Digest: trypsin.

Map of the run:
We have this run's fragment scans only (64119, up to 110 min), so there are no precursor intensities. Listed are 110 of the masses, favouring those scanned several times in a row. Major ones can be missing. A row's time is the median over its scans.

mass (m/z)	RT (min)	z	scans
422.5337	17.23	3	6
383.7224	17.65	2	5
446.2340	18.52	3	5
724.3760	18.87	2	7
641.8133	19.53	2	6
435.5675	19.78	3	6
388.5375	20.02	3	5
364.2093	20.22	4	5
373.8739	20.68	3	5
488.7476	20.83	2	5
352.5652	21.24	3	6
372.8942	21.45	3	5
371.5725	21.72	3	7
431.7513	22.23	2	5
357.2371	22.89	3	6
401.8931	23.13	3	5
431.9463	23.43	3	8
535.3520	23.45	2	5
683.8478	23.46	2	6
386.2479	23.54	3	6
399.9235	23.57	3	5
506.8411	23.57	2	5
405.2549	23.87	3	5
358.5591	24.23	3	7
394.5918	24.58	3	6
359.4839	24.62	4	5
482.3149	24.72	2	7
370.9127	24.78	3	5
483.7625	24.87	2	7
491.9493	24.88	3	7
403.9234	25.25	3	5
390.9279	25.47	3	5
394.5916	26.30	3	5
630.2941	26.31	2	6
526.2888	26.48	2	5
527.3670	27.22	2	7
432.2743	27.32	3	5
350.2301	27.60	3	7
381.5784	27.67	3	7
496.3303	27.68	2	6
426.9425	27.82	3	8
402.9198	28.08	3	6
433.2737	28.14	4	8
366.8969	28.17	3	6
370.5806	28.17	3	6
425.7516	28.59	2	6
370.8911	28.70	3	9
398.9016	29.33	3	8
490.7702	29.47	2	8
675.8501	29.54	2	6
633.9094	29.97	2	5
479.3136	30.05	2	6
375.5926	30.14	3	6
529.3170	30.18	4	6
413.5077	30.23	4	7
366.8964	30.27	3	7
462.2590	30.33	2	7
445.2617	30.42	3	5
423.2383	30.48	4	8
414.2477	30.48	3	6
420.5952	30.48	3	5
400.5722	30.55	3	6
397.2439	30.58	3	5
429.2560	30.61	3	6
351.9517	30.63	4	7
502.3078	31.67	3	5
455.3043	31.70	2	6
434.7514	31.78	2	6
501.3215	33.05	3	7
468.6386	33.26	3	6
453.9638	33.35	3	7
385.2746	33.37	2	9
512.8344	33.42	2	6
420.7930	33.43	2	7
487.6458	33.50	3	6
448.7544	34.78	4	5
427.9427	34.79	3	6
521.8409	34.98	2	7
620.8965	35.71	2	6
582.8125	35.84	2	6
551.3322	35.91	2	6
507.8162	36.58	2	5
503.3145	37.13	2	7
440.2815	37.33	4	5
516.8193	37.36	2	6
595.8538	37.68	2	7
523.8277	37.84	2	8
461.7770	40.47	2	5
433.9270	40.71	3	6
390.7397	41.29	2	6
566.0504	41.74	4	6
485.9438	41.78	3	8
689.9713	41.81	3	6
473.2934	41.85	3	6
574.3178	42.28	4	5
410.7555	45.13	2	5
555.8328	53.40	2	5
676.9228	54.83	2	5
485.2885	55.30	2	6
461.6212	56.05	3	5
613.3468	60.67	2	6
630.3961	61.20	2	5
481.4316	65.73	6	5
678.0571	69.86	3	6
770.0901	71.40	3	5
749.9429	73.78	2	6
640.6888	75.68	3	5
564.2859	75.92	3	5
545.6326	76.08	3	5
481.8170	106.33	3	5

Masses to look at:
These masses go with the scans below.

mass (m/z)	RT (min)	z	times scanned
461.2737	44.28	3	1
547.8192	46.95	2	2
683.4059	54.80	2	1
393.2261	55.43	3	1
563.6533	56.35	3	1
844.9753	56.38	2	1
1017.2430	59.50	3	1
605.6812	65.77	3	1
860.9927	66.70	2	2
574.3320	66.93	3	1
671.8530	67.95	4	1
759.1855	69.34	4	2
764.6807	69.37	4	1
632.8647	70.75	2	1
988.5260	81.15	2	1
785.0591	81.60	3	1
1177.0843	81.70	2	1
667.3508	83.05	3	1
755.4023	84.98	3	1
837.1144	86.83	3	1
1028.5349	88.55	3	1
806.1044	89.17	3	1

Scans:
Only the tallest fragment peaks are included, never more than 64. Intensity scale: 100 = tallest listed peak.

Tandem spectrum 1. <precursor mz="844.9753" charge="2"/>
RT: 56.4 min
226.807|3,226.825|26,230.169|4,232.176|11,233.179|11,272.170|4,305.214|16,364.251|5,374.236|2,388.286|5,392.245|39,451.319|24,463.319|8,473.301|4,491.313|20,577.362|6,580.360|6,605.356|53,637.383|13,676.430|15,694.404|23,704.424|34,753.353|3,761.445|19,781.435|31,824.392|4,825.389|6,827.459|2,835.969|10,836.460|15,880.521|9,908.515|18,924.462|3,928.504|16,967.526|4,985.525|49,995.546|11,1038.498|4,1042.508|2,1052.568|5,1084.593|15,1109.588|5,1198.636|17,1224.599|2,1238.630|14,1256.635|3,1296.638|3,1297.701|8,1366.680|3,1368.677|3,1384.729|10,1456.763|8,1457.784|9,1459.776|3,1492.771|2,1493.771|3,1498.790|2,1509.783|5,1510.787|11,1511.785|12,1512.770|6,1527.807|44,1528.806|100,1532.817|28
First choice: [TMTpro]-SVNVGFSGGEK[TMTpro] (confidence 99%)
Labelled peaks:
605.356  b3
985.525  y7
392.245  b1
704.424  b4
781.435  y5
451.319  y1
694.404  y4
491.313  b2
761.445  b5
908.515  b6
1198.636  y9
928.504  y6
305.214  intact tag
676.430  a4
836.460  precursor-NH3++
1084.593  y8
1238.630  b10
637.383  y3
995.546  b7
835.969  precursor-H2O++
880.521  a6
1297.701  y10
463.319  a2
577.362  a3
580.360  y2
1109.588  b9
364.251  a1
1052.568  b8
473.301  b2-H2O

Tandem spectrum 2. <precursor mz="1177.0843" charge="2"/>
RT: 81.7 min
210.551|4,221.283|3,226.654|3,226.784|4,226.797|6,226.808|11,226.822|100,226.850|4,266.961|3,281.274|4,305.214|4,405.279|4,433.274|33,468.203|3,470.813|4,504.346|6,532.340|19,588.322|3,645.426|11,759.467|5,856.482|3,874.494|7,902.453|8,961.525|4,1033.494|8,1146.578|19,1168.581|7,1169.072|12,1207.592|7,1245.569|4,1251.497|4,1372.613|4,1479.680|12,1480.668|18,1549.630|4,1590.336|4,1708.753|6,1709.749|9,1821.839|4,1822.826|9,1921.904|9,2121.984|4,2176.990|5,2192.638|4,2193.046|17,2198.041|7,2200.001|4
First choice: [TMTpro]-QVINDSMDIMGGAGISMGPR (confidence 90%)
Labelled peaks:
433.274  b1
532.340  b2
1146.578  y12
1169.072  precursor-NH3++ isotope
1479.680  y15
645.426  b3
1709.749  y17 isotope
1033.494  y11
902.453  y10
1168.581  precursor-NH3++
874.494  b5
1207.592  b8
504.346  a2
1708.753  y17
759.467  b4
961.525  b6
405.279  a1
305.214  intact tag
1821.839  y18
856.482  b5-H2O

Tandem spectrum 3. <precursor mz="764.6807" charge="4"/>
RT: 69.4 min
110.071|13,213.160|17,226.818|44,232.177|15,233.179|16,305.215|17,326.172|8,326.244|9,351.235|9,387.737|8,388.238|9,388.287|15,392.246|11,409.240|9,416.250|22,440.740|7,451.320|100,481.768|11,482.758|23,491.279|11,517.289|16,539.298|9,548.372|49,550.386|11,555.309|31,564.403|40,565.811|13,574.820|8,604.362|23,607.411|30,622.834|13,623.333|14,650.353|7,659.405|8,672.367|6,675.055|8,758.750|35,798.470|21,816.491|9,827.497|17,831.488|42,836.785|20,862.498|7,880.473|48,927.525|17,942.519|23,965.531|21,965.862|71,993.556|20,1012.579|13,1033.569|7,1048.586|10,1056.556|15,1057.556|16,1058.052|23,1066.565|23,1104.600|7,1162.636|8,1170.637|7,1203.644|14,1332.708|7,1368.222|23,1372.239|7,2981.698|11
First choice: [TMTpro]-GEILGGMAAVEQPEK[TMTpro]PAAQPK[TMTpro], carrying a sodium ion in place of a proton (+21.982 Da) at an undetermined site (confidence 40%)
Labelled peaks:
451.320  y1
548.372  y2
831.488  b6
604.362  b3
798.470  y9++
305.215  intact tag
491.279  b2
659.405  y3-NH3
675.055  y13+++
1033.569  b8
1104.600  b9
1332.708  b11
862.498  y10++

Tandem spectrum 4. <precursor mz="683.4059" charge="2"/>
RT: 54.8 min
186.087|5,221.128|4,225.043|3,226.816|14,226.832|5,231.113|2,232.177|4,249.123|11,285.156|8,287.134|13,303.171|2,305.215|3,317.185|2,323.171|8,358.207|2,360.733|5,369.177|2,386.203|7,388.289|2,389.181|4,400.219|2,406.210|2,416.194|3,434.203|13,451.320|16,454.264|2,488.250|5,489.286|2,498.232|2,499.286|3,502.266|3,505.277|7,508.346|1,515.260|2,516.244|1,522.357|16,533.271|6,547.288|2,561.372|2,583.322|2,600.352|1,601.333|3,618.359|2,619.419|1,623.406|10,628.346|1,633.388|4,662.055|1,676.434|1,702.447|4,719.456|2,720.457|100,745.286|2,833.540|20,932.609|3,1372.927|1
First choice: FTGQVLPTAK[TMTpro] (confidence 99%)
Labelled peaks:
720.457  y4
833.540  y5
522.357  y2
451.320  y1
287.134  int(TGQ)
434.203  b4
249.123  b2
623.406  y3
285.156  int(GQV)
386.203  int(TGQV)
505.277  a5
533.271  b5
186.087  int(GQ)
702.447  y4-H2O
221.128  a2
305.215  intact tag
932.609  y6
416.194  b4-H2O
406.210  a4
515.260  b5-H2O
231.113  b2-H2O
516.244  b5-NH3
628.346  b6-H2O

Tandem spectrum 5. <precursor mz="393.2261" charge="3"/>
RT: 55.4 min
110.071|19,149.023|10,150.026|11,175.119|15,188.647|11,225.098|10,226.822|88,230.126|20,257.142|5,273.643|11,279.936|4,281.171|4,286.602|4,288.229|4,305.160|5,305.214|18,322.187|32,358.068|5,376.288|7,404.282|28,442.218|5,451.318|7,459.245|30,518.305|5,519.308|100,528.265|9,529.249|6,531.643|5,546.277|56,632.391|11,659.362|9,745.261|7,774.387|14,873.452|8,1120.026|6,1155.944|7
First choice: [TMTpro]-VDLWGQR (confidence 70%)
Labelled peaks:
519.308  b2
546.277  y4
404.282  b1
305.214  intact tag
175.119  y1
774.387  y6
273.643  y4++
632.391  b3
528.265  y4-H2O
659.362  y5
376.288  a1
529.249  y4-NH3

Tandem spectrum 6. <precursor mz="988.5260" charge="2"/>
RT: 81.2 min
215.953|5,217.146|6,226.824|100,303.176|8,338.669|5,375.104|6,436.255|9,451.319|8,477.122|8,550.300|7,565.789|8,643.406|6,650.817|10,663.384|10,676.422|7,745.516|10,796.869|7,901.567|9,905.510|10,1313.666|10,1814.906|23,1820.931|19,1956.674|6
First choice: [TMTpro]-MNLIEIVNTPDEQR (confidence 90%)
Labelled peaks:
663.384  b3
1313.666  y11
905.510  b5
436.255  b1
303.176  y2
550.300  b2

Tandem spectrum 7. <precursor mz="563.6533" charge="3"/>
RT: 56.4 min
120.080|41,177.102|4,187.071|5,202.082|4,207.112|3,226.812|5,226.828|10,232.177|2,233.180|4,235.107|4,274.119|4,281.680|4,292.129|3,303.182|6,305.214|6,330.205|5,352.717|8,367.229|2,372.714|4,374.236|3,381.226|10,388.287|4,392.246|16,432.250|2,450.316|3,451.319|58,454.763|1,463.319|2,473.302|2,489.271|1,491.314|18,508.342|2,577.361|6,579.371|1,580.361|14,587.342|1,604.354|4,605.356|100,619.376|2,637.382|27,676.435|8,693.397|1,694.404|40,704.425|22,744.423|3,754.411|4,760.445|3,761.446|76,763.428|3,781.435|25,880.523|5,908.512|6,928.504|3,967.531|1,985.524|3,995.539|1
The same neutral mass as scan 1, at another charge and at about the same time. The peaks in common include that scan's b7, y1, y2, y3, y4, y5, y6 and y7.
First choice: [TMTpro]-SVNVGFSGGEK[TMTpro] (confidence 99%)
Labelled peaks:
605.356  b3
761.446  b5
451.319  y1
120.080  Imm-F
694.404  y4
637.382  y3
781.435  y5
704.425  b4
491.314  b2
392.246  b1
580.361  y2
676.435  a4
305.214  intact tag
577.361  a3
908.512  b6
187.071  int(GE)
880.523  a6
274.119  int(GFS-H2O)
202.082  int(SGG)
281.680  y2-H2O++
235.107  int(FS)
292.129  int(GFS)
207.112  int(FS-CO)
744.423  b5-NH3
928.504  y6
985.524  y7
763.428  y5-H2O
463.319  a2
619.376  y3-H2O
473.302  b2-H2O
587.342  b3-H2O
995.539  b7

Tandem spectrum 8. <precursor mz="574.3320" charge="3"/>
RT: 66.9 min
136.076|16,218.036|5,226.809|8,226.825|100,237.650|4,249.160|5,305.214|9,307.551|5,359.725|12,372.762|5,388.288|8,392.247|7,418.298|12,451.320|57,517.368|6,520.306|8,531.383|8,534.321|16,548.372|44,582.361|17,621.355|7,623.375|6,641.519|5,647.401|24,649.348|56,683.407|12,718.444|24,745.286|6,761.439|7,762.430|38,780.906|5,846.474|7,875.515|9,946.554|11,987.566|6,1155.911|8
First choice: [TMTpro]-SQEIIYTMK[TMTpro] (confidence 99%)
Labelled peaks:
451.320  y1
649.348  b3
762.430  b4
582.361  y2
136.076  Imm-Y
683.407  y3
875.515  b5
305.214  intact tag
520.306  b2
392.247  b1
621.355  a3
846.474  y4

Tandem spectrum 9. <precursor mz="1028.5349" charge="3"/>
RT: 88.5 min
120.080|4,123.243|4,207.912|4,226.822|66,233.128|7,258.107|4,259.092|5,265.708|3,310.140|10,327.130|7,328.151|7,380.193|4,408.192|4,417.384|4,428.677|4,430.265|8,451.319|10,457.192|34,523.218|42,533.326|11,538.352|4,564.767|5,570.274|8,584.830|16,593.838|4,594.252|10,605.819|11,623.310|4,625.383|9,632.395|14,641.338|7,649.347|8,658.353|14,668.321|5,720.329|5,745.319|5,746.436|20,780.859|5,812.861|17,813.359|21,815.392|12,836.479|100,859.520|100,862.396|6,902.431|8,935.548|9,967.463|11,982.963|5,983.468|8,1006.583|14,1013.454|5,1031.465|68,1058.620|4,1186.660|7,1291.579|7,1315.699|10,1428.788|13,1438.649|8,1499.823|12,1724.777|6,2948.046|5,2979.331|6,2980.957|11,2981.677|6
First choice: [TMTpro]-TM[Oxidation]DFSEPYFDAVQLIAVPNSSK[TMTpro] (confidence 99%)
Labelled peaks:
836.479  y5
1031.465  b6
523.218  int(PYFD)
1006.583  y7
815.392  b4
967.463  b6-CH4SO
594.252  int(PYFDA)
451.319  y1
625.383  y3
935.548  y6
1438.649  b9
902.431  b5
1291.579  b8
668.321  b3
1013.454  b6-H2O
538.352  y2
120.080  Imm-F
408.192  int(PYF)

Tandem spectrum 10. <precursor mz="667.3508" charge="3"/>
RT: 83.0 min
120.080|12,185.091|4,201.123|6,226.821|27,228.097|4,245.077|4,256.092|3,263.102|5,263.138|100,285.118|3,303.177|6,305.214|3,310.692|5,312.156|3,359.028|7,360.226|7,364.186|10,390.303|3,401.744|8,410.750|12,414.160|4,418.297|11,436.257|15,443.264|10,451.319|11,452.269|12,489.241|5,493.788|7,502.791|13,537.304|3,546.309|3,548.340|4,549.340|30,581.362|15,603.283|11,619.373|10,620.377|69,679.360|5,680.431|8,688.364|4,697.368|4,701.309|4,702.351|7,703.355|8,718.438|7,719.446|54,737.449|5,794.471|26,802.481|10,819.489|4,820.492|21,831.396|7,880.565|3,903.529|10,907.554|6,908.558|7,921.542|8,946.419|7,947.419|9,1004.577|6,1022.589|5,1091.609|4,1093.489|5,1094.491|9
First choice: [TMTpro]-LYVGGIFDEVNGEQR (confidence 99%)
Labelled peaks:
719.446  b4-H2O
794.471  b5
581.362  b2
120.080  Imm-F
603.283  y5
418.297  b1
680.431  b3
702.351  y6
946.419  y8
908.558  b6 isotope
831.396  y7
907.554  b6
303.177  y2
1093.489  y9
489.241  y4
737.449  b4
390.303  a1
305.214  intact tag

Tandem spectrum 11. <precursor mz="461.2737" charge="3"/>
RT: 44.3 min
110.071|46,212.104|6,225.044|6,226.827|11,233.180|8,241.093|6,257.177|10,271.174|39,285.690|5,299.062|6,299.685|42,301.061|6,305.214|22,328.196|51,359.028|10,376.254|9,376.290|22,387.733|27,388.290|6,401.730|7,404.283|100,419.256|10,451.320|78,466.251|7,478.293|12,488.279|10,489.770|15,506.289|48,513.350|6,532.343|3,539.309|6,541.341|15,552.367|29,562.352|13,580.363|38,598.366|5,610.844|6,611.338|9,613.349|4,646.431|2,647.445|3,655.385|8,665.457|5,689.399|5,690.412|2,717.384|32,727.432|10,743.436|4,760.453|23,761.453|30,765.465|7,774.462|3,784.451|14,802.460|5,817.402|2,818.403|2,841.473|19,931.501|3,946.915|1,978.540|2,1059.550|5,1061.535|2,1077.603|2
First choice: [TMTpro]-VHGGFEK[TMTpro] (confidence 99%)
Labelled peaks:
404.283  b1
451.320  y1
328.196  b4++
110.071  Imm-H
299.685  b3++
271.174  b2++
580.363  y2
305.214  intact tag
376.290  a1
841.473  y5
541.341  b2
489.770  y6++
784.451  y4
562.352  y2-H2O
727.432  y3
655.385  b4
466.251  b6++
401.730  b5++
513.350  a2
598.366  b3
802.460  b5
931.501  b6
774.462  a5
978.540  y6

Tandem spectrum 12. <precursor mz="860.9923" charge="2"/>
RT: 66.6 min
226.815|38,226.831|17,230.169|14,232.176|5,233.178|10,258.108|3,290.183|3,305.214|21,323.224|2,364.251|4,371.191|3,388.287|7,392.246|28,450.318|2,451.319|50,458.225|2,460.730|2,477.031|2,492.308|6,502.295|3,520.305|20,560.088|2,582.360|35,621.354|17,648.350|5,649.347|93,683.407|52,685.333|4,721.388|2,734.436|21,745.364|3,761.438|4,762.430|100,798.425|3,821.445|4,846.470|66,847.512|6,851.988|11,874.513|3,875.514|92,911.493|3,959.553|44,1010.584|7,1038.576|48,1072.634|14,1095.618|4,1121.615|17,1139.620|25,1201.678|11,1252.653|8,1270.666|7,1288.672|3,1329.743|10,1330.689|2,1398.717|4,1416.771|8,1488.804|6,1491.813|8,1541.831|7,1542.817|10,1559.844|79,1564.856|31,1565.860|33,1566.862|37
The same neutral mass as scan 8, at another charge and at about the same time. Recurring here: that scan's b2, b3, b4, b5, y1, y2, y3 and y4.
First choice: [TMTpro]-SQEIIYTMK[TMTpro] (confidence 99%)
Labelled peaks:
762.430  b4
649.347  b3
875.514  b5
846.470  y4
683.407  y3
451.319  y1
1038.576  b6
959.553  y5
582.360  y2
392.246  b1
1139.620  b7
305.214  intact tag
734.436  a4
520.305  b2
1121.615  b7-H2O
621.354  a3
1072.634  y6
851.988  precursor-H2O++
1201.678  y7
1329.743  y8
1252.653  b8-H2O
1270.666  b8
1010.584  a6
492.308  a2
364.251  a1
502.295  b2-H2O
371.191  int(QEI)
258.108  int(QE)

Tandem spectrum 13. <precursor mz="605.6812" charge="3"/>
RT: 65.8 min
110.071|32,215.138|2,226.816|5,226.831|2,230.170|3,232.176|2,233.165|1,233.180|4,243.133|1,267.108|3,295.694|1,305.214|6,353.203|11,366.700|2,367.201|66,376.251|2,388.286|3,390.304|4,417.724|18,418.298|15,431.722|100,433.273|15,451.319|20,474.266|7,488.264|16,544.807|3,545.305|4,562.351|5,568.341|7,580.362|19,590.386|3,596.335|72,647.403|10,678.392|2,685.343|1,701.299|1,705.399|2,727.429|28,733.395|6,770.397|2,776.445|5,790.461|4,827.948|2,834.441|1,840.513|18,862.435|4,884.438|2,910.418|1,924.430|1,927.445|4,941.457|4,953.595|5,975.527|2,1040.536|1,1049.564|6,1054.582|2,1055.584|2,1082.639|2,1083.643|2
First choice: [TMTpro]-GAYHEILFEK[TMTpro] (confidence 99%)
Labelled peaks:
431.722  b5++
596.335  b3
367.201  b4++
110.071  Imm-H
727.429  y3
451.319  y1
580.362  y2
840.513  y4
488.264  b6++
433.273  b2
568.341  a3
305.214  intact tag
733.395  b4
562.351  y2-H2O
953.595  y5
862.435  b5
545.305  b7++ isotope
544.807  b7++
267.108  int(HE)
705.399  a4
1083.643  y6 isotope
215.138  int(EI-CO)
1082.639  y6
975.527  b6
834.441  a5
243.133  int(EI)

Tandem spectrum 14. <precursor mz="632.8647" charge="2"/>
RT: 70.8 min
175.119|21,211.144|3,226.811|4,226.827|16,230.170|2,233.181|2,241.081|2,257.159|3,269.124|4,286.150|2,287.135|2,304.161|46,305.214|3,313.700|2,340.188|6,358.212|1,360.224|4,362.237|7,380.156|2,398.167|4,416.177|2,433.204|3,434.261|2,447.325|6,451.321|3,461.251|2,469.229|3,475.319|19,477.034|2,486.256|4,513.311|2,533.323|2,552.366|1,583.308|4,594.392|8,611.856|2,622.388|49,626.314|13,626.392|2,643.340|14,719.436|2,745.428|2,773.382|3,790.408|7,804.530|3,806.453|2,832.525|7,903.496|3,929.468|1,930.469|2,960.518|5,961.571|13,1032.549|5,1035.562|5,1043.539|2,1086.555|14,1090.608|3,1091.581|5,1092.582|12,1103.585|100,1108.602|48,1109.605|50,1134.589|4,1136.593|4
First choice: [TMTpro]-GLFPIEER (confidence 99%)
Labelled peaks:
622.388  b3
304.161  y2
175.119  y1
475.319  b2
643.340  y5
626.314  y5-NH3
961.571  b6
594.392  a3
832.525  b5
790.408  y6
362.237  b1
340.188  int(PIE)
447.325  a2
903.496  y7
469.229  int(PIEE)
804.530  a5
1090.608  b7
773.382  y6-NH3
305.214  intact tag
433.204  y3
287.135  y2-NH3
416.177  y3-NH3
286.150  y2-H2O
719.436  b4
358.212  int(LFP)

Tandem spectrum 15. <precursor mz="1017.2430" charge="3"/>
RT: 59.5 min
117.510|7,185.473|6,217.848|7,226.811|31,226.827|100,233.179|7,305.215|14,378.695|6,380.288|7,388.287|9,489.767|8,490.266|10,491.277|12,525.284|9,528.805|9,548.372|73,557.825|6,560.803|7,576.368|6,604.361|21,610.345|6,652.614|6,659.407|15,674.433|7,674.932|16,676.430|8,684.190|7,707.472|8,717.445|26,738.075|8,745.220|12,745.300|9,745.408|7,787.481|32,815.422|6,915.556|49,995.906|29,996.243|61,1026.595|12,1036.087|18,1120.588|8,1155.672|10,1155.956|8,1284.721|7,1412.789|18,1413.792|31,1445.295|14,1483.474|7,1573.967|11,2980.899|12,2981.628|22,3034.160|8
First choice: [TMTpro]-GEILGGM[Oxidation]AAVEQPEK[TMTpro]PAAQPK[TMTpro] (confidence 90%)
Labelled peaks:
548.372  y2
996.243  precursor-CH4SO+++ isotope
915.556  y6
787.481  y9++
995.906  precursor-CH4SO+++
717.445  b4
604.361  b3
659.407  y3-NH3
305.215  intact tag
491.277  b2
1155.672  b10-CH4SO
676.430  y3
1120.588  b9
674.433  y7++
576.368  a3

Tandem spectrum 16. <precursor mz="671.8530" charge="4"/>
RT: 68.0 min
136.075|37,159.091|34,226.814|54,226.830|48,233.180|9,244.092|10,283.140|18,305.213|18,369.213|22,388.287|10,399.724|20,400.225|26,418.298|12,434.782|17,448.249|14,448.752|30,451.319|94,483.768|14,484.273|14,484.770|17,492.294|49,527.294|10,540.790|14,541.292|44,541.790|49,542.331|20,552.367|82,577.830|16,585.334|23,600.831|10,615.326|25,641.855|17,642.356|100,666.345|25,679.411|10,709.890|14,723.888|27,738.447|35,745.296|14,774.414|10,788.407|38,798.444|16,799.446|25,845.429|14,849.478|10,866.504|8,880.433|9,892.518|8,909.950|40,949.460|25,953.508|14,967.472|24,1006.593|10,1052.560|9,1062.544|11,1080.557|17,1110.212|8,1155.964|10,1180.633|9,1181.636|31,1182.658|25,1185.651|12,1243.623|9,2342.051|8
First choice: [TMTpro]-MK[TMTpro]DWNYENEQWTK[TMTpro] (confidence 99%)
Labelled peaks:
642.356  b5++
451.319  y1
552.367  y2
492.294  b3++
909.950  b9++
788.407  b7++
136.075  Imm-Y
738.447  y3
159.091  Imm-W
723.888  b6++
585.334  b4++
305.213  intact tag
434.782  b2++
845.429  b8++
244.092  int(EN)
849.478  y4-NH3
866.504  y4

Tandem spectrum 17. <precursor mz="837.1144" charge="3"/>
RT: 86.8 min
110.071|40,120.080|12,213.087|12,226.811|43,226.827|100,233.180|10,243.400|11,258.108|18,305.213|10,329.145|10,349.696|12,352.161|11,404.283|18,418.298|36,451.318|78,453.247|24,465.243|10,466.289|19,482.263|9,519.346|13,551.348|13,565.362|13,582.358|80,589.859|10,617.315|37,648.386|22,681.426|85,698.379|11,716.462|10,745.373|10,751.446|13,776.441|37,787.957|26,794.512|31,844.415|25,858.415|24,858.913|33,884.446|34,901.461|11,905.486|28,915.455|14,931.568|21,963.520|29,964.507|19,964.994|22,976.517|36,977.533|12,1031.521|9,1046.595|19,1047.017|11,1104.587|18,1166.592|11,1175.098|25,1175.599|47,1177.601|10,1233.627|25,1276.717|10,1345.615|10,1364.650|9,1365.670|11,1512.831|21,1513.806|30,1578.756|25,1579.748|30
First choice: [TMTpro]-ITEQEAQEMVDHLVMK[TMTpro] (confidence 99%)
Labelled peaks:
681.426  y3
582.358  y2
451.318  y1
110.071  Imm-H
776.441  b4
976.517  b6
418.298  b1
858.913  b12++ isotope
794.512  y4
1579.748  b11 isotope
905.486  b5
1578.756  b11
1233.627  b8
858.415  b12++
648.386  b3
931.568  y5
466.289  y5++
1046.595  y6
258.108  int(EQ)
1104.587  b7
519.346  b2
352.161  int(VDH)
305.213  intact tag
465.243  int(VDHL)
1276.717  y8
329.145  int(QEA)
1364.650  b9
Probable second peptide in the scan: [TMTpro]-VFM[Oxidation]ADFEDSLAPDWNK[TMTpro] (3+, m/z 837.09): b2 551.348, y2 565.362, b3 698.379, b5 884.446, y5 963.520, b6 1031.521

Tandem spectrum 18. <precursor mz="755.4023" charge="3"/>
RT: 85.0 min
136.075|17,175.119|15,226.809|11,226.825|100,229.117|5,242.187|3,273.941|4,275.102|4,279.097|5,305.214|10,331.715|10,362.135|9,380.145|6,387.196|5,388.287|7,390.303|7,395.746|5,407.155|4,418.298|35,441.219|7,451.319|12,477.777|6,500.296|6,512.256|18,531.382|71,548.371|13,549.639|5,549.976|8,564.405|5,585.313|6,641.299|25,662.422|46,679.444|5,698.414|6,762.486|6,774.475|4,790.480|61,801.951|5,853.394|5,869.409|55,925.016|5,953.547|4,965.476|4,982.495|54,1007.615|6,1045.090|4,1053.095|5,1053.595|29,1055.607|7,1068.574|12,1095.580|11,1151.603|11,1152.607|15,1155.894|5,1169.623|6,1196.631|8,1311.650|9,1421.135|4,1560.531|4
First choice: [TMTpro]-LLMQYDTIIIDEAHER (confidence 99%)
Labelled peaks:
531.382  b2
790.480  b4
869.409  y7
982.495  y8
662.422  b3
418.298  b1
641.299  y5
512.256  y4
136.075  Imm-Y
1152.607  b7-H2O isotope
175.119  y1
1068.574  b6
1095.580  y9
1151.603  b7-H2O
305.214  intact tag
362.135  int(YDT-H2O)
1311.650  y11
1196.631  y10
441.219  y3
390.303  a1
1169.623  b7
762.486  a4
380.145  int(YDT)
279.097  int(YD)
229.117  int(ID)
953.547  b5
965.476  y8-NH3
407.155  int(QYD)

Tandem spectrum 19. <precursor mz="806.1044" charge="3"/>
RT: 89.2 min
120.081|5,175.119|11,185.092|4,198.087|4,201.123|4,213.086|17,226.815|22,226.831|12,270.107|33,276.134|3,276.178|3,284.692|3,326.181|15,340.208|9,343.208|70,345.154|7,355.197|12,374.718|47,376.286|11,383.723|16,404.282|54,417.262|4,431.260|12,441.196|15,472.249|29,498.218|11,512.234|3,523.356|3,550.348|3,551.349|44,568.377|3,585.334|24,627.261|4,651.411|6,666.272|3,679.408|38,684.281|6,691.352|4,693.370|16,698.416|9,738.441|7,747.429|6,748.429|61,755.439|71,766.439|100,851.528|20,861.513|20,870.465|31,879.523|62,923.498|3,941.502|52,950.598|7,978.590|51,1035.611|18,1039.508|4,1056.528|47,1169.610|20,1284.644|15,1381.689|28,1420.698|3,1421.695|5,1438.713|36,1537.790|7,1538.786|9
First choice: [TMTpro]-VFQSLVGPDLDADGLLEPAR (confidence 99%)
Labelled peaks:
766.439  b4
755.439  y7
343.208  y3
879.523  b5
748.429  b4-H2O
404.282  b1
941.502  y9
978.590  b6
1056.528  y10
551.349  b2
679.408  b3
1438.713  y14
270.107  int(GPD)
870.465  y8
472.249  y4
1381.689  y13
585.334  y5
1169.610  y11
861.513  b5-H2O
851.528  a5
1035.611  b7
213.086  int(PD)
1284.644  y12
441.196  int(PDLD)
326.181  y3-NH3
376.286  a1
175.119  y1
1538.786  y15 isotope
698.416  y6
738.441  a4
1537.790  y15
950.598  a6
651.411  a3
120.081  Imm-F
1421.695  y14-NH3
691.352  y13++
1039.508  y10-NH3
627.261  int(PDLDAD)
185.092  int(PD-CO)
201.123  int(SL)
523.356  a2
276.134  int(FQ)
512.234  int(PDLDA)
1420.698  y14-H2O
923.498  y9-H2O

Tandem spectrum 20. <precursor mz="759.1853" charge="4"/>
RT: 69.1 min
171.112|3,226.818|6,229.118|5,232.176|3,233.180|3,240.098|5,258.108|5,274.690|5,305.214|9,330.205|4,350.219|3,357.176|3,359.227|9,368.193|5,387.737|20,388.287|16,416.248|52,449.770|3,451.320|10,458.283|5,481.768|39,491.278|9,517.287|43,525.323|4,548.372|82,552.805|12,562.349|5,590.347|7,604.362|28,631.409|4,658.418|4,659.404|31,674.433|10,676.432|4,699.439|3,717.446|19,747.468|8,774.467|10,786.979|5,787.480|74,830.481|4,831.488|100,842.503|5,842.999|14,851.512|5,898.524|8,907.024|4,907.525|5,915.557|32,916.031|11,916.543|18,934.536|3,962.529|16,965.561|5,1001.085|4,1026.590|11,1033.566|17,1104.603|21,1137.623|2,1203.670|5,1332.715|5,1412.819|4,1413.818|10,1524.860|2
Relative to scan 15, this peptide measures about 16.00 Da lighter. The peaks in common include scan 15's b2, b3, b4, y2, y3, y6, y7++ and y9++. Moved by the same mass: scan 15's b9 to 1104.603.
First choice: [TMTpro]-GEILGGMAAVEQPEK[TMTpro]PAAQPK[TMTpro] (confidence 99%)
Labelled peaks:
831.488  b6
548.372  y2
787.480  y9++
915.557  y6
659.404  y3-NH3
604.362  b3
1104.603  b9
717.446  b4
1033.566  b8
962.529  b7
842.999  y10-NH3++
916.031  y11++
674.433  y7++
451.320  y1
774.467  b5
305.214  intact tag
491.278  b2
747.468  y4
898.524  y6-NH3
907.525  y11-NH3++
274.690  y2++
842.503  y10-H2O++
458.283  y6++
1203.670  b10
851.512  y10++
368.193  int(PAAQ)
1332.715  b11
258.108  int(EQ)
240.098  int(EQ-H2O)
229.118  int(VE)
965.561  y12++
562.349  int(EK[TMTpro])
676.432  y3
525.323  y9+++
1001.085  y13++
330.205  y3-NH3++
907.024  y11-H2O++
658.418  y3-H2O
934.536  a7
449.770  y6-NH3++
699.439  b4-H2O
171.112  int(LG)
357.176  int(VEQ)

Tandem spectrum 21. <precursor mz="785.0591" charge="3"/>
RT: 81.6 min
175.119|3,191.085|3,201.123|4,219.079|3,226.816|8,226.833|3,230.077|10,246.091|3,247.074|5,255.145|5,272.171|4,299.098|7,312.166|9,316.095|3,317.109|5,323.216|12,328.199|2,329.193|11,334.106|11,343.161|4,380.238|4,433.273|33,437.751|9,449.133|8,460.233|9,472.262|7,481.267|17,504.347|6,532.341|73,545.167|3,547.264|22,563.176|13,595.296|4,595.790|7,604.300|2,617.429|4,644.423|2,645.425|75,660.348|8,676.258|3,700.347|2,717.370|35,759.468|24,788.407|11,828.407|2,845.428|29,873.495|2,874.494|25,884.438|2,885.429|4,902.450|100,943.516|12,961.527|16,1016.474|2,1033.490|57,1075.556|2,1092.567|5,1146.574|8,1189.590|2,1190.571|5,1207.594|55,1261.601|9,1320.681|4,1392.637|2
The same neutral mass as scan 2, at another charge and at about the same time. Shared peaks include scan 2's b3, b4, b5, b6, b8, y10, y11 and y12.
First choice: [TMTpro]-QVINDSMDIMGGAGISMGPR (confidence 99%)
Labelled peaks:
902.450  y10
645.425  b3
532.341  b2
1033.490  y11
1207.594  b8
717.370  y7
433.273  b1
845.428  y9
874.494  b5
759.468  b4
547.264  y5
961.527  b6
943.516  b6-H2O
329.193  y3
788.407  y8
334.106  int(DSM)
230.077  int(ND)
460.233  y4
312.166  y3-NH3
1261.601  y13
1146.574  y12
449.133  int(DSMD)
660.348  y6
299.098  int(NDS-H2O)
504.347  a2
1092.567  b7
317.109  int(NDS)
1190.571  b8-NH3
255.145  y2-NH3
247.074  int(MD)
1320.681  b9
272.171  y2
201.123  int(IS)
617.429  a3
343.161  int(IND)
885.429  y10-NH3
246.091  int(MGG)
175.119  y1
219.079  int(SM)
191.085  int(SM-CO)
316.095  int(DSM-H2O)
1189.590  b8-H2O
884.438  y10-H2O
1392.637  y14
828.407  y9-NH3
700.347  y7-NH3

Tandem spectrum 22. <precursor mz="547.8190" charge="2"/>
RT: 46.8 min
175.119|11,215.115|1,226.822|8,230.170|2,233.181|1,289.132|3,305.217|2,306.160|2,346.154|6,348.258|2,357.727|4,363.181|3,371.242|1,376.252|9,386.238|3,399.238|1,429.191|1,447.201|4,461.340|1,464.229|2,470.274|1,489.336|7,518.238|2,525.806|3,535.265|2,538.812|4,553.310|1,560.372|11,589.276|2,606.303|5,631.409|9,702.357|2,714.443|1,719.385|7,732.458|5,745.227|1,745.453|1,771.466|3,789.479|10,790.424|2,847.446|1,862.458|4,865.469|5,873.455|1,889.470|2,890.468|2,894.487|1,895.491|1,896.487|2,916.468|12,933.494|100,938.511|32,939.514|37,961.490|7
First choice: [TMTpro]-ALAATGMR (confidence 99%)
Labelled peaks:
175.119  y1
560.372  b3
789.479  b6
631.409  b4
376.252  b1
719.385  y7
489.336  b2
346.154  y3-NH3
732.458  b5
606.303  y6
447.201  y4-NH3
538.812  precursor-H2O++
289.132  y2-NH3
363.181  y3
771.466  b6-H2O
535.265  y5
518.238  y5-NH3
464.229  y4
348.258  a1
306.160  y2
589.276  y6-NH3
702.357  y7-NH3
714.443  b5-H2O
461.340  a2

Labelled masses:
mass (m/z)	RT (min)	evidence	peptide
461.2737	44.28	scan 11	[TMTpro]-VHGGFEK[TMTpro]
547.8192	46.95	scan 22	[TMTpro]-ALAATGMR
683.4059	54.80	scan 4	FTGQVLPTAK[TMTpro]
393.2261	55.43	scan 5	[TMTpro]-VDLWGQR (uncertain)
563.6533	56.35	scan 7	[TMTpro]-SVNVGFSGGEK[TMTpro]
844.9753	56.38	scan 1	[TMTpro]-SVNVGFSGGEK[TMTpro]
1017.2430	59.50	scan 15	[TMTpro]-GEILGGM[Oxidation]AAVEQPEK[TMTpro]PAAQPK[TMTpro]
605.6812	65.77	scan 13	[TMTpro]-GAYHEILFEK[TMTpro]
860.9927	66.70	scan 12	[TMTpro]-SQEIIYTMK[TMTpro]
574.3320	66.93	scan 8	[TMTpro]-SQEIIYTMK[TMTpro]
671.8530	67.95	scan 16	[TMTpro]-MK[TMTpro]DWNYENEQWTK[TMTpro]
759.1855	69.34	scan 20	[TMTpro]-GEILGGMAAVEQPEK[TMTpro]PAAQPK[TMTpro]
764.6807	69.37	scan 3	[TMTpro]-GEILGGMAAVEQPEK[TMTpro]PAAQPK[TMTpro] + a sodium ion in place of a proton (+21.982 Da) (site open) (only a guess)
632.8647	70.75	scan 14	[TMTpro]-GLFPIEER
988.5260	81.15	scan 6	[TMTpro]-MNLIEIVNTPDEQR
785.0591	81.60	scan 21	[TMTpro]-QVINDSMDIMGGAGISMGPR
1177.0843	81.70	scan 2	[TMTpro]-QVINDSMDIMGGAGISMGPR
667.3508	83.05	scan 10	[TMTpro]-LYVGGIFDEVNGEQR
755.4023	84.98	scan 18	[TMTpro]-LLMQYDTIIIDEAHER
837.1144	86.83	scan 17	[TMTpro]-ITEQEAQEMVDHLVMK[TMTpro]
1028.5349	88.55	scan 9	[TMTpro]-TM[Oxidation]DFSEPYFDAVQLIAVPNSSK[TMTpro]
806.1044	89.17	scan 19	[TMTpro]-VFQSLVGPDLDADGLLEPAR